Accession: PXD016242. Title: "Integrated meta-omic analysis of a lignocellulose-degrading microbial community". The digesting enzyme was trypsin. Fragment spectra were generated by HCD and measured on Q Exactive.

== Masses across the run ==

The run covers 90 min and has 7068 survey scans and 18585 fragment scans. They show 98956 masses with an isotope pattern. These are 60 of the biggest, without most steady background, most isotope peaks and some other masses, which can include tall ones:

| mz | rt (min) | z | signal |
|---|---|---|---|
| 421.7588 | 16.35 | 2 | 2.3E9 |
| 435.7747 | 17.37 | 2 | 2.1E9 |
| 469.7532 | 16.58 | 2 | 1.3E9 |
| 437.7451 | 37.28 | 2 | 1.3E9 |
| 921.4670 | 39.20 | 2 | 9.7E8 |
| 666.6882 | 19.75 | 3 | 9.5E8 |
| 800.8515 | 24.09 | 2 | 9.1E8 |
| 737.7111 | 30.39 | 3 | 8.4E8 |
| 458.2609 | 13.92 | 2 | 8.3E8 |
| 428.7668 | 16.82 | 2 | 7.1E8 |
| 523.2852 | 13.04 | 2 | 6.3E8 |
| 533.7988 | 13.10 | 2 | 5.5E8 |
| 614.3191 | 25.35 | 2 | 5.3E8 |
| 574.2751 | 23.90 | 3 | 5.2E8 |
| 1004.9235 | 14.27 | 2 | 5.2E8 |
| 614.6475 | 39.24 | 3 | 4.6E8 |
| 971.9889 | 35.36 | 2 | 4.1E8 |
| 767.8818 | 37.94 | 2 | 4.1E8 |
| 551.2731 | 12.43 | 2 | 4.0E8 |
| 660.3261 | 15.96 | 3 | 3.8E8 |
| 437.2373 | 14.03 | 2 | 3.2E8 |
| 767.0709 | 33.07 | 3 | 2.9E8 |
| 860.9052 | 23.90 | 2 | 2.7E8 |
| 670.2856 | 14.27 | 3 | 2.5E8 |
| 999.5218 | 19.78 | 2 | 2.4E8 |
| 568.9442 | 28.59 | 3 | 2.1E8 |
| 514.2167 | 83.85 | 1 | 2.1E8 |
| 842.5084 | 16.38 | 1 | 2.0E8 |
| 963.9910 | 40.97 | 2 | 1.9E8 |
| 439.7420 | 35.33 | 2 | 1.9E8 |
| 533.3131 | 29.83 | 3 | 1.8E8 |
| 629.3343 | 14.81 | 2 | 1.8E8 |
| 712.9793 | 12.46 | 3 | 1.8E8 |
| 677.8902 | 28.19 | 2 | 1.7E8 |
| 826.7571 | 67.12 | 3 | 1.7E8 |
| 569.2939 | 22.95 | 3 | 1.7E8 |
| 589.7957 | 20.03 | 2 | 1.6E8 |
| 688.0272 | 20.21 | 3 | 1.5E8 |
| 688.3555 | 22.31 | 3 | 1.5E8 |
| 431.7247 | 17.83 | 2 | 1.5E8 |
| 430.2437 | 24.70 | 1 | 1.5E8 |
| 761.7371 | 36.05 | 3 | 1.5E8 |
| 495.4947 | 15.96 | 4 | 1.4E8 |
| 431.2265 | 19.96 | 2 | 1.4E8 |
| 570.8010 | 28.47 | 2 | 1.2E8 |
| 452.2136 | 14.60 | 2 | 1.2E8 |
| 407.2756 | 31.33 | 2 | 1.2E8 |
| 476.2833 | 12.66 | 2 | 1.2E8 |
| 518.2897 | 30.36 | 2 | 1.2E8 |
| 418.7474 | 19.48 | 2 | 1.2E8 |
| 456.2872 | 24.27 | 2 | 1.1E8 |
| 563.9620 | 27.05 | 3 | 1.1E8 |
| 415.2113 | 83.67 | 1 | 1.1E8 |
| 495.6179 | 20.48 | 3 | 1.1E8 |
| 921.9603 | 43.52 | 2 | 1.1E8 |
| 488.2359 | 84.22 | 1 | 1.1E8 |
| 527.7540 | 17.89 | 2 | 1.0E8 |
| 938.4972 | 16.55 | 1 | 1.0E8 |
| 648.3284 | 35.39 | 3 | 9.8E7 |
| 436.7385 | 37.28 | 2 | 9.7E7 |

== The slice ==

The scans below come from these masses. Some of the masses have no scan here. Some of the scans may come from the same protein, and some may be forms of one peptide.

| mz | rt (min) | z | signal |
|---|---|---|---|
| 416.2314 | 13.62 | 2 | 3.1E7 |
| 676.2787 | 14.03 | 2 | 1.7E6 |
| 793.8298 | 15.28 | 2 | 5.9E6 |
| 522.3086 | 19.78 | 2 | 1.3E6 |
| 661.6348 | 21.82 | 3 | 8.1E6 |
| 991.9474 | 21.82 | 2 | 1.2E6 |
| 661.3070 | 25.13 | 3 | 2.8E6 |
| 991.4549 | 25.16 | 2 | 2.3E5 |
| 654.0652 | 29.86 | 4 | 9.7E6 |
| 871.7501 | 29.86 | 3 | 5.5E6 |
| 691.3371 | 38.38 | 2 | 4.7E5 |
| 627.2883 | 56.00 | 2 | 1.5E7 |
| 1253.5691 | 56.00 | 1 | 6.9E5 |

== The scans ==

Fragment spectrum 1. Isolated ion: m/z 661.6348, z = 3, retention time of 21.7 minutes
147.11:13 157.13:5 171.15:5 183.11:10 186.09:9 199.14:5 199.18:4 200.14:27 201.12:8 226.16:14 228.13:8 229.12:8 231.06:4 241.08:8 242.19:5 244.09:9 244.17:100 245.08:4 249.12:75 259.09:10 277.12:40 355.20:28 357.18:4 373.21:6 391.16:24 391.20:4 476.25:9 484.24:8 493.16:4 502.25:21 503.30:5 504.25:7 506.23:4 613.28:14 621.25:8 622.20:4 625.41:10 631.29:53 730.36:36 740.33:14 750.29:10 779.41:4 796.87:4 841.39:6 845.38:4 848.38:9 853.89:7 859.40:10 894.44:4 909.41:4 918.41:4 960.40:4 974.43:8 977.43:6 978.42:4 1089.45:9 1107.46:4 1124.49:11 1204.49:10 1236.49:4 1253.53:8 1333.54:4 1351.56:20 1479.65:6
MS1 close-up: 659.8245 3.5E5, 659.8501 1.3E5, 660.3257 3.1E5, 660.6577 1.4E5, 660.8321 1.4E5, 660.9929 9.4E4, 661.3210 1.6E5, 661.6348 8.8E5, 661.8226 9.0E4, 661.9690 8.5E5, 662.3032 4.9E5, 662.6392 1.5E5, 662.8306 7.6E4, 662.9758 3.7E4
Peptide: FENIKFDDDEVEEEPK
Match confidence: 99%
Also possible: none in contention
Assignments: [(147.11, "y1"), (200.14, "int(NI-CO)"), (201.12, "int(EV-CO)"), (226.16, "y2-H2O"), (228.13, "int(NI)"), (229.12, "int(EV)"), (231.06, "int(DD)"), (241.08, "int(EE-H2O)"), (242.19, "int(IK)"), (244.09, "int(EN)"), (244.17, "y2"), (245.08, "int(DE)"), (249.12, "a2"), (259.09, "int(EE)"), (277.12, "b2"), (355.20, "y3-H2O"), (357.18, "int(ENI)"), (373.21, "y3"), (391.16, "b3"), (391.20, "int(KFD)"), (476.25, "a4"), (484.24, "y4-H2O"), (493.16, "int(FDDD)"), (502.25, "y4"), (503.30, "int(NIKF)"), (504.25, "b4"), (506.23, "int(KFDD)"), (613.28, "y5-H2O"), (631.29, "y5"), (730.36, "y6"), (740.33, "y12++"), (779.41, "b6"), (796.87, "y13++"), (841.39, "y7-H2O"), (845.38, "y14-NH3++"), (853.89, "y14++"), (859.40, "y7"), (894.44, "b7"), (909.41, "y15-H2O++"), (918.41, "y15++"), (974.43, "y8"), (1089.45, "y9"), (1107.46, "b9-NH3"), (1124.49, "b9"), (1204.49, "y10"), (1236.49, "b10-NH3"), (1253.53, "b10"), (1333.54, "y11-H2O"), (1351.56, "y11"), (1479.65, "y12")]

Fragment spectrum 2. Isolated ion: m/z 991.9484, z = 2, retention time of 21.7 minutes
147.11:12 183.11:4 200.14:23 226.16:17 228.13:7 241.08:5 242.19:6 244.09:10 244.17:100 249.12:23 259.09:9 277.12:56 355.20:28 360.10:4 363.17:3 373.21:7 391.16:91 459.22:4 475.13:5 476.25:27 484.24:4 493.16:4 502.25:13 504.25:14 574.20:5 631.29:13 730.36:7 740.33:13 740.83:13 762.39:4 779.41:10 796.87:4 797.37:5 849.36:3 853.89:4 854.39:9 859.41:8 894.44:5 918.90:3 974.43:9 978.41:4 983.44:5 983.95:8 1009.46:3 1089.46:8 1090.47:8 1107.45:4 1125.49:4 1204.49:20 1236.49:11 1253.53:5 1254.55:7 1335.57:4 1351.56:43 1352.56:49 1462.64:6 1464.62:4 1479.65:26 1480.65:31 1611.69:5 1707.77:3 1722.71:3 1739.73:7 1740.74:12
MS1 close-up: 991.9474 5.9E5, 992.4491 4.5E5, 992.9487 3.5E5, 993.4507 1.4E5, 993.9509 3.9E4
The same neutral mass as scan 1, in a different charge state and at about the same time. The peaks in common include scan 1's y8, y9, y10, y11, y12, y12++, y13++ and y14++.
Peptide: FENIKFDDDEVEEEPK
Match confidence: 99%
Also possible: none in contention
Assignments: [(147.11, "y1"), (200.14, "int(NI-CO)"), (226.16, "y2-H2O"), (228.13, "int(NI)"), (241.08, "int(EE-H2O)"), (242.19, "int(IK)"), (244.09, "int(EN)"), (244.17, "y2"), (249.12, "a2"), (259.09, "int(EE)"), (277.12, "b2"), (355.20, "y3-H2O"), (360.10, "int(DDE)"), (363.17, "a3"), (373.21, "y3"), (391.16, "b3"), (475.13, "int(DDDE)"), (476.25, "a4"), (484.24, "y4-H2O"), (493.16, "int(FDDD)"), (502.25, "y4"), (504.25, "b4"), (631.29, "y5"), (730.36, "y6"), (740.33, "y12++"), (740.83, "y12++ isotope"), (779.41, "b6"), (796.87, "y13++"), (797.37, "y13++ isotope"), (853.89, "y14++"), (859.41, "y7"), (894.44, "b7"), (918.90, "b15++"), (974.43, "y8"), (983.44, "parent-NH3++"), (983.95, "parent-NH3++ isotope"), (1009.46, "b8"), (1089.46, "y9"), (1090.47, "y9 isotope"), (1107.45, "b9-NH3"), (1204.49, "y10"), (1253.53, "b10"), (1254.55, "b10 isotope"), (1335.57, "b11-NH3"), (1351.56, "y11"), (1352.56, "y11 isotope"), (1464.62, "b12-NH3"), (1479.65, "y12"), (1480.65, "y12 isotope"), (1722.71, "b14-NH3"), (1739.73, "b14"), (1740.74, "b14 isotope")]

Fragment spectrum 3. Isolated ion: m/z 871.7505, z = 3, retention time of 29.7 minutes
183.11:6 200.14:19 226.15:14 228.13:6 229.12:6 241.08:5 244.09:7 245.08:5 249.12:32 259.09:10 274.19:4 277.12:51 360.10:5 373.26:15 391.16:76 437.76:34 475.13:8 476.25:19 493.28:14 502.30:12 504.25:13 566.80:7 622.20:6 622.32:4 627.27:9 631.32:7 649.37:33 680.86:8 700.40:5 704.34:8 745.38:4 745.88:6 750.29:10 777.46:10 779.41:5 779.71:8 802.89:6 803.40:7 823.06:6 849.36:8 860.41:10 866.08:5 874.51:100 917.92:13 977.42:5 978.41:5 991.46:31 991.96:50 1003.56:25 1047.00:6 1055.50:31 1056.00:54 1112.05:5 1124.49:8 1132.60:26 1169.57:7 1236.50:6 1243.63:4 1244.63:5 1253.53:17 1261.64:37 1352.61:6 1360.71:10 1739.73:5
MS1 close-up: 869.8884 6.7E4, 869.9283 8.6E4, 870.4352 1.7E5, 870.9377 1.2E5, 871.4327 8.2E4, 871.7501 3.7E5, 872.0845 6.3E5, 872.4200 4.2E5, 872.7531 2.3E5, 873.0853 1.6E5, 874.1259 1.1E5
Relative to scan 1, this peptide measures about 630.35 Da heavier. Shared peaks include that scan's b2, b3, b4, b6, b9 and b10. Shifted by that mass: that scan's y1 to 777.46 (y6 here), y2 to 874.51 (y7 here), y3 to 1003.56 (y8 here), y4 to 1132.60 (y9 here), y5 to 1261.64 (y10 here).
Peptide: FENIKFDDDEVEEEPKFEVVR
Match confidence: 99%
Also possible: none in contention
Assignments: [(200.14, "int(NI-CO)"), (226.15, "int(PK)"), (228.13, "int(NI)"), (229.12, "int(EV)"), (241.08, "int(EE-H2O)"), (244.09, "int(EN)"), (245.08, "int(DE)"), (249.12, "a2"), (259.09, "int(EE)"), (274.19, "y2"), (277.12, "b2"), (360.10, "int(DDE)"), (373.26, "y3"), (391.16, "b3"), (437.76, "y7++"), (475.13, "int(DDDE)"), (476.25, "a4"), (493.28, "y8-H2O++"), (502.30, "y4"), (504.25, "b4"), (566.80, "y9++"), (622.32, "y10-H2O++"), (627.27, "b10++"), (631.32, "y10++"), (649.37, "y5"), (680.86, "y11++"), (700.40, "int(PKFEVV)"), (745.38, "y12++"), (745.88, "y12++ isotope"), (777.46, "y6"), (779.41, "b6"), (779.71, "y19+++"), (802.89, "y13++"), (803.40, "y13++ isotope"), (860.41, "y14++"), (866.08, "parent-NH3+++"), (874.51, "y7"), (917.92, "y15++"), (991.46, "y16++"), (991.96, "y16++ isotope"), (1003.56, "y8"), (1047.00, "y17-NH3++"), (1055.50, "y17++"), (1056.00, "y17++ isotope"), (1112.05, "y18++"), (1124.49, "b9"), (1132.60, "y9"), (1236.50, "b10-NH3"), (1243.63, "y10-H2O"), (1244.63, "y10-H2O isotope"), (1253.53, "b10"), (1261.64, "y10"), (1352.61, "b11"), (1360.71, "y11"), (1739.73, "b14")]

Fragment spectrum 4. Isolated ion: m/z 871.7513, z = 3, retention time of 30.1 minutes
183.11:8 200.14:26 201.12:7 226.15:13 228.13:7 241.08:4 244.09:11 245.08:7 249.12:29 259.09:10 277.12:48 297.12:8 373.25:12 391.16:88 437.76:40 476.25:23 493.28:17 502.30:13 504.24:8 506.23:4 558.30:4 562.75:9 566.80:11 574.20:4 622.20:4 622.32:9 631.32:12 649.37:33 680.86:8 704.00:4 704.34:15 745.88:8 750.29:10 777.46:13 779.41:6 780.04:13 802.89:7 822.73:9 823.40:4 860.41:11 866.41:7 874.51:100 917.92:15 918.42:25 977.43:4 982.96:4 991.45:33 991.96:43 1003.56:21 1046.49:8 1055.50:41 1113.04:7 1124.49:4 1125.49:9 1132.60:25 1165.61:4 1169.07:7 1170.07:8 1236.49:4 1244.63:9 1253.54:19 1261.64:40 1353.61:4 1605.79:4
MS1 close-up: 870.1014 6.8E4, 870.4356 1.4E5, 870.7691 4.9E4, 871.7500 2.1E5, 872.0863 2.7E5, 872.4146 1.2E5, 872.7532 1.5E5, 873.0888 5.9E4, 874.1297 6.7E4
Same precursor as scan 3 and at about the same time. Recurring here: scan 3's y10, y10++, y11++, y13++, y14++, y15++, y16++ and y17++.
Peptide: FENIKFDDDEVEEEPKFEVVR
Match confidence: 99%
Also possible: none in contention
Assignments: [(200.14, "int(NI-CO)"), (226.15, "int(PK)"), (228.13, "int(NI)"), (241.08, "int(EE-H2O)"), (244.09, "int(EN)"), (245.08, "int(DE)"), (249.12, "a2"), (259.09, "int(EE)"), (277.12, "b2"), (373.25, "y3"), (391.16, "b3"), (437.76, "y7++"), (476.25, "a4"), (493.28, "y8-H2O++"), (502.30, "y4"), (504.24, "b4"), (506.23, "int(KFDD)"), (562.75, "b9++"), (566.80, "y9++"), (622.32, "y10-H2O++"), (631.32, "y10++"), (649.37, "y5"), (680.86, "y11++"), (777.46, "y6"), (779.41, "b6"), (802.89, "y13++"), (822.73, "y20+++"), (860.41, "y14++"), (874.51, "y7"), (917.92, "y15++"), (918.42, "y15++ isotope"), (991.45, "y16++"), (991.96, "y16++ isotope"), (1003.56, "y8"), (1046.49, "y17-H2O++"), (1055.50, "y17++"), (1124.49, "b9"), (1132.60, "y9"), (1169.07, "y19++"), (1253.54, "b10"), (1261.64, "y10")]

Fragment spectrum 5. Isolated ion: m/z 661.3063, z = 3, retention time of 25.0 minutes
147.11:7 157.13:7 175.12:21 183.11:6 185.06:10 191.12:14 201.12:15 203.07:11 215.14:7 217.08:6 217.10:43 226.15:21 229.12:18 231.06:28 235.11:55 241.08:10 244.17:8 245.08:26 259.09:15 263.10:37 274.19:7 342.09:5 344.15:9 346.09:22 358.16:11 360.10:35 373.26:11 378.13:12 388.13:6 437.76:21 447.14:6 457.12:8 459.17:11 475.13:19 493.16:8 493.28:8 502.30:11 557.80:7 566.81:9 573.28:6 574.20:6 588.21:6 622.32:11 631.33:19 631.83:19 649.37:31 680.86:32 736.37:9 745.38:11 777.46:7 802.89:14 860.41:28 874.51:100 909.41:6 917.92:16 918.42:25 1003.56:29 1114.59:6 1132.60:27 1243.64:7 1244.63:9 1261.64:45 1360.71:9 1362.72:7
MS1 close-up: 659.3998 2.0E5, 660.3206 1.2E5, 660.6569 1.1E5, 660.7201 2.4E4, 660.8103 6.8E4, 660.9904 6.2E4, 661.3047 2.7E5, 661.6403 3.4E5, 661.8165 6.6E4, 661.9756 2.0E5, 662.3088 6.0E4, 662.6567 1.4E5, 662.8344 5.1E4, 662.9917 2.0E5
Against scan 3, this peptide measures about 631.33 Da lighter. Shared peaks include that scan's y10, y10++, y11, y11++, y12++, y13++, y14++ and y15++. Moved by the same mass: that scan's b9 to 493.16 (b4 here).
Peptide: FDDDEVEEEPKFEVVR
Match confidence: 99%
Also possible: none in contention
Assignments: [(175.12, "y1"), (201.12, "int(EV-CO)"), (203.07, "int(DD-CO)"), (217.08, "int(DE-CO)"), (226.15, "int(PK)"), (229.12, "int(EV)"), (231.06, "int(DD)"), (235.11, "a2"), (241.08, "int(EE-H2O)"), (245.08, "int(DE)"), (259.09, "int(EE)"), (263.10, "b2"), (274.19, "y2"), (342.09, "int(DDE-H2O)"), (344.15, "int(DEV)"), (346.09, "int(DDD)"), (358.16, "int(EVE)"), (360.10, "int(DDE)"), (373.26, "y3"), (378.13, "b3"), (388.13, "int(EEE)"), (437.76, "y7++"), (459.17, "int(DDEV)"), (475.13, "int(DDDE)"), (493.16, "b4"), (493.28, "y8-H2O++"), (502.30, "y4"), (557.80, "y9-H2O++"), (566.81, "y9++"), (622.32, "y10-H2O++"), (631.33, "y10++"), (631.83, "y10++ isotope"), (649.37, "y5"), (680.86, "y11++"), (736.37, "y12-H2O++"), (745.38, "y12++"), (777.46, "y6"), (802.89, "y13++"), (860.41, "y14++"), (874.51, "y7"), (909.41, "y15-NH3++"), (917.92, "y15++"), (918.42, "y15++ isotope"), (1003.56, "y8"), (1114.59, "y9-H2O"), (1132.60, "y9"), (1243.64, "y10-H2O"), (1261.64, "y10"), (1360.71, "y11")]

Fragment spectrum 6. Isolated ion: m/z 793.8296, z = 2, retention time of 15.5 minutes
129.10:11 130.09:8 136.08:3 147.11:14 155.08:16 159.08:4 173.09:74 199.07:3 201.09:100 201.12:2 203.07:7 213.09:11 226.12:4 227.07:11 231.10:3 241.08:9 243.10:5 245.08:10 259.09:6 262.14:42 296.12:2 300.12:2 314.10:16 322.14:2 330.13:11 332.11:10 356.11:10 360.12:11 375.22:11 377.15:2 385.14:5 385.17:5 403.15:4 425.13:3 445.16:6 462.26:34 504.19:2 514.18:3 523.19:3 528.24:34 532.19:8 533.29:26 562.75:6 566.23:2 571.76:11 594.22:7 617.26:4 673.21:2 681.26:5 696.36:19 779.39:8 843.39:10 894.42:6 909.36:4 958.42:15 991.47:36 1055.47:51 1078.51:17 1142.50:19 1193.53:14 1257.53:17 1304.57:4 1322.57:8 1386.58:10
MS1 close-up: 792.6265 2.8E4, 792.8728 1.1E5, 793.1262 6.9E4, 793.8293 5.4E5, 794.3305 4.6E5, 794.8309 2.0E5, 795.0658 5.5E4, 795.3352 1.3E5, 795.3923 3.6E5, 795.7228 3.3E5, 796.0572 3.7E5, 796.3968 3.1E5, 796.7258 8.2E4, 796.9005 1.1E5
Peptide: AEEDSPDM[Oxidation]YASIDK
Match confidence: 99%
Also possible: none in contention
Assignments: [(129.10, "y1-H2O"), (130.09, "y1-NH3"), (136.08, "Imm-Y"), (147.11, "y1"), (159.08, "int(AS)"), (173.09, "a2"), (201.09, "b2"), (201.12, "int(SI)"), (203.07, "int(DS)"), (213.09, "int(PD)"), (227.07, "int(ED-H2O)"), (231.10, "int(EE-CO)"), (241.08, "int(EE-H2O)"), (245.08, "int(ED)"), (259.09, "int(EE)"), (262.14, "y2"), (300.12, "int(DSP)"), (314.10, "int(EDS-H2O)"), (322.14, "int(YAS)"), (330.13, "b3"), (332.11, "int(EDS)"), (360.12, "int(PDM[Oxidation])"), (375.22, "y3"), (445.16, "b4"), (462.26, "y4"), (504.19, "a5"), (514.18, "b5-H2O"), (523.19, "int(PDM[Oxidation]Y)"), (528.24, "y9++"), (532.19, "b5"), (533.29, "y5"), (562.75, "y10-H2O++"), (571.76, "y10++"), (594.22, "int(PDM[Oxidation]YA)"), (681.26, "int(PDM[Oxidation]YAS)"), (696.36, "y6"), (779.39, "y7-CH4SO"), (843.39, "y7"), (894.42, "y8-CH4SO"), (958.42, "y8"), (991.47, "y9-CH4SO"), (1055.47, "y9"), (1078.51, "y10-CH4SO"), (1142.50, "y10"), (1193.53, "y11-CH4SO"), (1257.53, "y11"), (1322.57, "y12-CH4SO"), (1386.58, "y12")]

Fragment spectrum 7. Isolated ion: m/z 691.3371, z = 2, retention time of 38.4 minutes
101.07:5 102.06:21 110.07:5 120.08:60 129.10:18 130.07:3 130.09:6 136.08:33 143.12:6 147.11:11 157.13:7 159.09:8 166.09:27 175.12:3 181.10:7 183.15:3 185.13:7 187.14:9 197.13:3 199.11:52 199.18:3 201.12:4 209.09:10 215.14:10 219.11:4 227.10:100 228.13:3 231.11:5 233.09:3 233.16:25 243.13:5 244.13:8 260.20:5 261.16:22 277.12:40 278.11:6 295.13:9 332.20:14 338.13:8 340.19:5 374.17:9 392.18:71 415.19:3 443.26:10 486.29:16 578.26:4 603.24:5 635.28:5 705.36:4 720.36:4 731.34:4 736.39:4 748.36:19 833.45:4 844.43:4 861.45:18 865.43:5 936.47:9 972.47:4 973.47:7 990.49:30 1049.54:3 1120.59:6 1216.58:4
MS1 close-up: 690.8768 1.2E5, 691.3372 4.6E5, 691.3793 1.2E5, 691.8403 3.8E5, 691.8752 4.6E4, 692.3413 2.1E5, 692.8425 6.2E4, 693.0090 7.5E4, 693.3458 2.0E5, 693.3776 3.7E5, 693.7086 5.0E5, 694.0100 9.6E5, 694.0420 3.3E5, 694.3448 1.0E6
Peptide: KDGNYGLIEPEF
Match confidence: 99%
Also possible: none in contention
Assignments: [(102.06, "Imm-E"), (120.08, "Imm-F"), (136.08, "Imm-Y"), (166.09, "y1"), (215.14, "int(IE-CO)"), (227.10, "b2-NH3"), (243.13, "int(IE)"), (244.13, "b2"), (277.12, "y2-H2O"), (278.11, "int(NY)"), (295.13, "y2"), (340.19, "int(IEP)"), (374.17, "y3-H2O"), (392.18, "y3"), (415.19, "b4"), (578.26, "b5"), (635.28, "b6"), (720.36, "a7"), (731.34, "b7-NH3"), (748.36, "b7"), (833.45, "a8"), (844.43, "b8-NH3"), (861.45, "b8"), (972.47, "b9-H2O"), (973.47, "b9-NH3"), (990.49, "b9"), (1216.58, "b11")]

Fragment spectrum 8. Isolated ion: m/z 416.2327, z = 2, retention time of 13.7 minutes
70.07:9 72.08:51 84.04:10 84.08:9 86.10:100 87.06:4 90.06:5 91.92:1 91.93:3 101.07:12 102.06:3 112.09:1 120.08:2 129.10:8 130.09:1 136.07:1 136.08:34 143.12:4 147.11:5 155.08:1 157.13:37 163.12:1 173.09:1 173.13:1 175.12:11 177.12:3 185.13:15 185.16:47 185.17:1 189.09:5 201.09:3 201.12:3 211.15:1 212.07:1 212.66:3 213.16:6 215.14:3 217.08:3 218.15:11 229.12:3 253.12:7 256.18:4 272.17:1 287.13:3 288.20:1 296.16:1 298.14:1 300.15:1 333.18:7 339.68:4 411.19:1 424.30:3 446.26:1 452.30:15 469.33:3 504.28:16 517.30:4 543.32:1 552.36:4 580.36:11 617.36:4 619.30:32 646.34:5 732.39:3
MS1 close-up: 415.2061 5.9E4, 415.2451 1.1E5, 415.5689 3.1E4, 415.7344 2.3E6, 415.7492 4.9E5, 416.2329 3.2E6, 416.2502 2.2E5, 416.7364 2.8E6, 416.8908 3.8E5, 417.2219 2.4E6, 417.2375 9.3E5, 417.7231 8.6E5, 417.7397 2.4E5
Peptide: VIDSLER
Match confidence: 40%
Also possible: none in contention
Assignments: [(72.08, "Imm-V"), (84.04, "Imm-E-H2O"), (86.10, "Imm-L/I"), (102.06, "Imm-E"), (112.09, "Imm-R-NH3"), (173.13, "int(SL-CO)"), (175.12, "y1"), (185.16, "a2"), (201.12, "int(SL)"), (213.16, "b2"), (229.12, "int(ID)"), (287.13, "y2-NH3"), (504.28, "y4"), (619.30, "y5"), (732.39, "y6")]

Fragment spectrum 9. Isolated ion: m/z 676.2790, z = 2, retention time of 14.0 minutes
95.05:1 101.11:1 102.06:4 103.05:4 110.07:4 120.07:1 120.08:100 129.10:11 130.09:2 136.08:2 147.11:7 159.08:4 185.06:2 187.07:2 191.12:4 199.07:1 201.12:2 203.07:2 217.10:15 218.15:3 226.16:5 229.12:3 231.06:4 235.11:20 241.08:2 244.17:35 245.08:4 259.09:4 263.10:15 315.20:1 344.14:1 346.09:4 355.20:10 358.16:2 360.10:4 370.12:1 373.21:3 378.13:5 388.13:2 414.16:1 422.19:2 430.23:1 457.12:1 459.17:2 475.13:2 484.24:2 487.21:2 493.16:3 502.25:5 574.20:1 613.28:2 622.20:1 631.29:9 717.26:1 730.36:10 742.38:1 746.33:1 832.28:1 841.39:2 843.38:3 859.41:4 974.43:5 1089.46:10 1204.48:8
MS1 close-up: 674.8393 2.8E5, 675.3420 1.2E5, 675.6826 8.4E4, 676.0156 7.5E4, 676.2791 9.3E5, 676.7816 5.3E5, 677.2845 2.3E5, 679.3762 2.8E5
Relative to scan 5, this peptide measures about 630.35 Da lighter. The peaks in common include that scan's b2, b3 and b4. Shifted by that mass: scan 5's y6 to 147.11 (y1 here), y7 to 244.17 (y2 here), y8 to 373.21 (y3 here), y9 to 502.25 (y4 here), y10 to 631.29 (y5 here).
Peptide: FDDDEVEEEPK
Match confidence: 99%
Also possible: none in contention
Assignments: [(101.11, "Imm-K"), (102.06, "Imm-E"), (120.08, "Imm-F"), (129.10, "y1-H2O"), (130.09, "y1-NH3"), (147.11, "y1"), (201.12, "int(EV-CO)"), (203.07, "int(DD-CO)"), (226.16, "y2-H2O"), (229.12, "int(EV)"), (231.06, "int(DD)"), (235.11, "a2"), (241.08, "int(EE-H2O)"), (244.17, "y2"), (245.08, "int(DE)"), (259.09, "int(EE)"), (263.10, "b2"), (344.14, "int(DEV)"), (346.09, "int(DDD)"), (355.20, "y3-H2O"), (358.16, "int(EVE)"), (360.10, "int(DDE)"), (370.12, "int(EEE-H2O)"), (373.21, "y3"), (378.13, "b3"), (388.13, "int(EEE)"), (459.17, "int(DDEV)"), (475.13, "int(DDDE)"), (484.24, "y4-H2O"), (487.21, "int(EVEE)"), (493.16, "b4"), (502.25, "y4"), (613.28, "y5-H2O"), (622.20, "b5"), (631.29, "y5"), (730.36, "y6"), (841.39, "y7-H2O"), (859.41, "y7"), (974.43, "y8"), (1089.46, "y9"), (1204.48, "y10")]

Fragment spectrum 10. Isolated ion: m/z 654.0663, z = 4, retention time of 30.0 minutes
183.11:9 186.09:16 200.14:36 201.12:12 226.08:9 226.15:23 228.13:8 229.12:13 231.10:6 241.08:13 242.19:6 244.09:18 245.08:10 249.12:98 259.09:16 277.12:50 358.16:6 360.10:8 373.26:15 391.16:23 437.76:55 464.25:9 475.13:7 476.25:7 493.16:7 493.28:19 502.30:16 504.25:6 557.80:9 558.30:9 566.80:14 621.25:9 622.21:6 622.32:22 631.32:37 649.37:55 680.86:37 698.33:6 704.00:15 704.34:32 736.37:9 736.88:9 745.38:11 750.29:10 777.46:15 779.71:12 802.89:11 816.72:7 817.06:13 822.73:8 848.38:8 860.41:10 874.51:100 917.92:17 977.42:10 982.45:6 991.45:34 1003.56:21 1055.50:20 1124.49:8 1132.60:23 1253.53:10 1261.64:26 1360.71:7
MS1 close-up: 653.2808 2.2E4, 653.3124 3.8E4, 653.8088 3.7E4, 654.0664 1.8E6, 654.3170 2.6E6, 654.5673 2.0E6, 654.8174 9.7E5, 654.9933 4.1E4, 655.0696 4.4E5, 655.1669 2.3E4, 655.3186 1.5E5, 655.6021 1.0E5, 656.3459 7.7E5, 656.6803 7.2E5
The same neutral mass as scan 4, at another charge and at about the same time. Recurring here: scan 4's y10++, y11++, y13++, y14++, y15++, y16++, y17++ and y20+++.
Peptide: FENIKFDDDEVEEEPKFEVVR
Match confidence: 99%
Also possible: none in contention
Assignments: [(200.14, "int(NI-CO)"), (201.12, "int(EV-CO)"), (226.08, "int(EN-H2O)"), (226.15, "int(PK)"), (228.13, "int(NI)"), (229.12, "int(EV)"), (231.10, "int(EE-CO)"), (241.08, "int(EE-H2O)"), (242.19, "int(IK)"), (244.09, "int(EN)"), (245.08, "int(DE)"), (249.12, "a2"), (259.09, "int(EE)"), (277.12, "b2"), (358.16, "int(EVE)"), (360.10, "int(DDE)"), (373.26, "y3"), (391.16, "b3"), (437.76, "y7++"), (475.13, "int(DDDE)"), (476.25, "a4"), (493.16, "int(FDDD)"), (493.28, "y8-H2O++"), (502.30, "y4"), (504.25, "b4"), (557.80, "y9-H2O++"), (558.30, "y9-H2O++ isotope"), (566.80, "y9++"), (622.32, "y10-H2O++"), (631.32, "y10++"), (649.37, "y5"), (680.86, "y11++"), (704.00, "y17+++"), (704.34, "y17+++ isotope"), (736.37, "y12-H2O++"), (736.88, "y12-H2O++ isotope"), (745.38, "y12++"), (777.46, "y6"), (779.71, "y19+++"), (802.89, "y13++"), (822.73, "y20+++"), (860.41, "y14++"), (874.51, "y7"), (917.92, "y15++"), (982.45, "y16-H2O++"), (991.45, "y16++"), (1003.56, "y8"), (1055.50, "y17++"), (1124.49, "b9"), (1132.60, "y9"), (1253.53, "b10"), (1261.64, "y10"), (1360.71, "y11")]

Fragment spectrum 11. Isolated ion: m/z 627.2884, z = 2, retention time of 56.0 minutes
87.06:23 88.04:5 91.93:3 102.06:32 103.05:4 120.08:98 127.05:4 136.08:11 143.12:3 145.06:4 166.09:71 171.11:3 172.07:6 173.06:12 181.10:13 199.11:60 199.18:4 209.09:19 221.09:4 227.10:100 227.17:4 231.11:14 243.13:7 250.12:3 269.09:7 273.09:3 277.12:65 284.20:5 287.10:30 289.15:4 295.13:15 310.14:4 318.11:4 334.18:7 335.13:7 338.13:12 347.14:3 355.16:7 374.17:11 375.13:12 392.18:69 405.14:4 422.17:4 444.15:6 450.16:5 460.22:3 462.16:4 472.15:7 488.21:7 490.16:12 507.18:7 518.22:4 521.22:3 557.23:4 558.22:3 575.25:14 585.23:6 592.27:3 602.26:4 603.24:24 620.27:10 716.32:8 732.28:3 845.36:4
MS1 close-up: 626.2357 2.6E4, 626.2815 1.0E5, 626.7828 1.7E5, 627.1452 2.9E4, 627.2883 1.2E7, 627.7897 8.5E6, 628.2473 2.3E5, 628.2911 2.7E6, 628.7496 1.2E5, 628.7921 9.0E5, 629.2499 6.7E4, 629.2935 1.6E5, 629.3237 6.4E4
Against scan 7, this peptide measures about 128.10 Da lighter. The peaks in common include that scan's y1, y2 and y3. Shifted by that mass: that scan's b4 to 287.10 (b3 here), b5 to 450.16 (b4 here), b6 to 507.18 (b5 here), b7 to 620.27 (b6 here).
Peptide: DGNYGLIEPEF
Match confidence: 99%
Also possible: none in contention
Assignments: [(87.06, "Imm-N"), (88.04, "a1"), (102.06, "Imm-E"), (120.08, "Imm-F"), (136.08, "Imm-Y"), (143.12, "int(GL-CO)"), (145.06, "a2"), (166.09, "y1"), (171.11, "int(GL)"), (172.07, "int(GN)"), (173.06, "b2"), (199.11, "int(EP-CO)"), (199.18, "int(LI-CO)"), (209.09, "int(EP-H2O)"), (221.09, "int(YG)"), (227.10, "int(EP)"), (227.17, "int(LI)"), (243.13, "int(IE)"), (269.09, "b3-H2O"), (277.12, "y2-H2O"), (284.20, "int(GLI)"), (287.10, "b3"), (295.13, "y2"), (334.18, "int(YGL)"), (335.13, "int(GNY)"), (374.17, "y3-H2O"), (392.18, "y3"), (422.17, "a4"), (450.16, "b4"), (490.16, "b5-NH3"), (507.18, "b5"), (521.22, "y4"), (592.27, "a6"), (602.26, "b6-H2O"), (603.24, "b6-NH3"), (620.27, "b6"), (716.32, "b7-NH3"), (845.36, "b8-NH3")]

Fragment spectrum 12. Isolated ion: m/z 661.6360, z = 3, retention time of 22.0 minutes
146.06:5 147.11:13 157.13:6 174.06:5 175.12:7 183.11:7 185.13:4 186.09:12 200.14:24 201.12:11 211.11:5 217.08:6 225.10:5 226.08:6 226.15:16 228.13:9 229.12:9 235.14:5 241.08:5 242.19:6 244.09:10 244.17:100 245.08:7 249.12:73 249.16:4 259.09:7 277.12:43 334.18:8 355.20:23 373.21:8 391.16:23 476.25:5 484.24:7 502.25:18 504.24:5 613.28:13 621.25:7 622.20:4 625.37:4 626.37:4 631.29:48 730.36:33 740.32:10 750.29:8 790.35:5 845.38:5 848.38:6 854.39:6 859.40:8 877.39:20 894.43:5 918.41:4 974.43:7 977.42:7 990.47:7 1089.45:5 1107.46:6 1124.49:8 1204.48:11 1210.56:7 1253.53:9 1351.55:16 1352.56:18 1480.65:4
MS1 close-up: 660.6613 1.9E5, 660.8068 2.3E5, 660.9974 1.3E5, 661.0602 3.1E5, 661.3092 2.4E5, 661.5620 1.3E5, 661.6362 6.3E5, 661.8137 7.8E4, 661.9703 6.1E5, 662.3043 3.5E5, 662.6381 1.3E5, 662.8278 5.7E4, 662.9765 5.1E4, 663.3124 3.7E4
Same precursor as scan 1 and at about the same time. The peaks in common include that scan's y6, y7, y8, y9, y10, y11, y12++ and y15++.
Peptide: FENIKFDDDEVEEEPK
Match confidence: 99%
Also possible: none in contention
Assignments: [(147.11, "y1"), (200.14, "int(NI-CO)"), (201.12, "int(EV-CO)"), (211.11, "int(EV-H2O)"), (217.08, "int(DE-CO)"), (226.08, "int(EN-H2O)"), (226.15, "y2-H2O"), (228.13, "int(NI)"), (229.12, "int(EV)"), (241.08, "int(EE-H2O)"), (242.19, "int(IK)"), (244.09, "int(EN)"), (244.17, "y2"), (245.08, "int(DE)"), (249.12, "a2"), (259.09, "int(EE)"), (277.12, "b2"), (355.20, "y3-H2O"), (373.21, "y3"), (391.16, "b3"), (476.25, "a4"), (484.24, "y4-H2O"), (502.25, "y4"), (504.24, "b4"), (613.28, "y5-H2O"), (631.29, "y5"), (730.36, "y6"), (740.32, "y12++"), (845.38, "y14-NH3++"), (859.40, "y7"), (894.43, "b7"), (918.41, "y15++"), (974.43, "y8"), (1089.45, "y9"), (1107.46, "b9-NH3"), (1124.49, "b9"), (1204.48, "y10"), (1253.53, "b10"), (1351.55, "y11"), (1352.56, "y11 isotope")]

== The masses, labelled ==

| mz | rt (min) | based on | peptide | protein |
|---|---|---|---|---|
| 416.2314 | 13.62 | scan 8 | VIDSLER (only a guess) | hpf, if the peptide is right |
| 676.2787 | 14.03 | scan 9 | FDDDEVEEEPK | hpf |
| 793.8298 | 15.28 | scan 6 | AEEDSPDM[Oxidation]YASIDK | hpf |
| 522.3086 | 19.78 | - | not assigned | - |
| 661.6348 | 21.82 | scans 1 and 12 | FENIKFDDDEVEEEPK | hpf |
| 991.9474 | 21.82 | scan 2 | FENIKFDDDEVEEEPK | hpf |
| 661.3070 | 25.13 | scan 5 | FDDDEVEEEPKFEVVR | hpf |
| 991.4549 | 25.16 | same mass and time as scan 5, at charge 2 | FDDDEVEEEPKFEVVR | hpf |
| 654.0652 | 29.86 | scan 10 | FENIKFDDDEVEEEPKFEVVR | hpf |
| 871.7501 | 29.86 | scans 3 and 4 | FENIKFDDDEVEEEPKFEVVR | hpf |
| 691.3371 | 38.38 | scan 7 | KDGNYGLIEPEF | hpf |
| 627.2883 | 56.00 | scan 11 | DGNYGLIEPEF | hpf |
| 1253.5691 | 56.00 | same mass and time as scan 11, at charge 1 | DGNYGLIEPEF | hpf |

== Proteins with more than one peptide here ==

- Scans 1, 2, 3, 4, 5, 6, 7, 9, 10, 11 and 12: 7 peptides of Ribosome hibernation promoting factor (hpf, A3DJE4, Acetivibrio thermocellus). These scans cover residues 63-76, 103-123 and 166-177 of its 177 residues. Scan 8 may belong here too.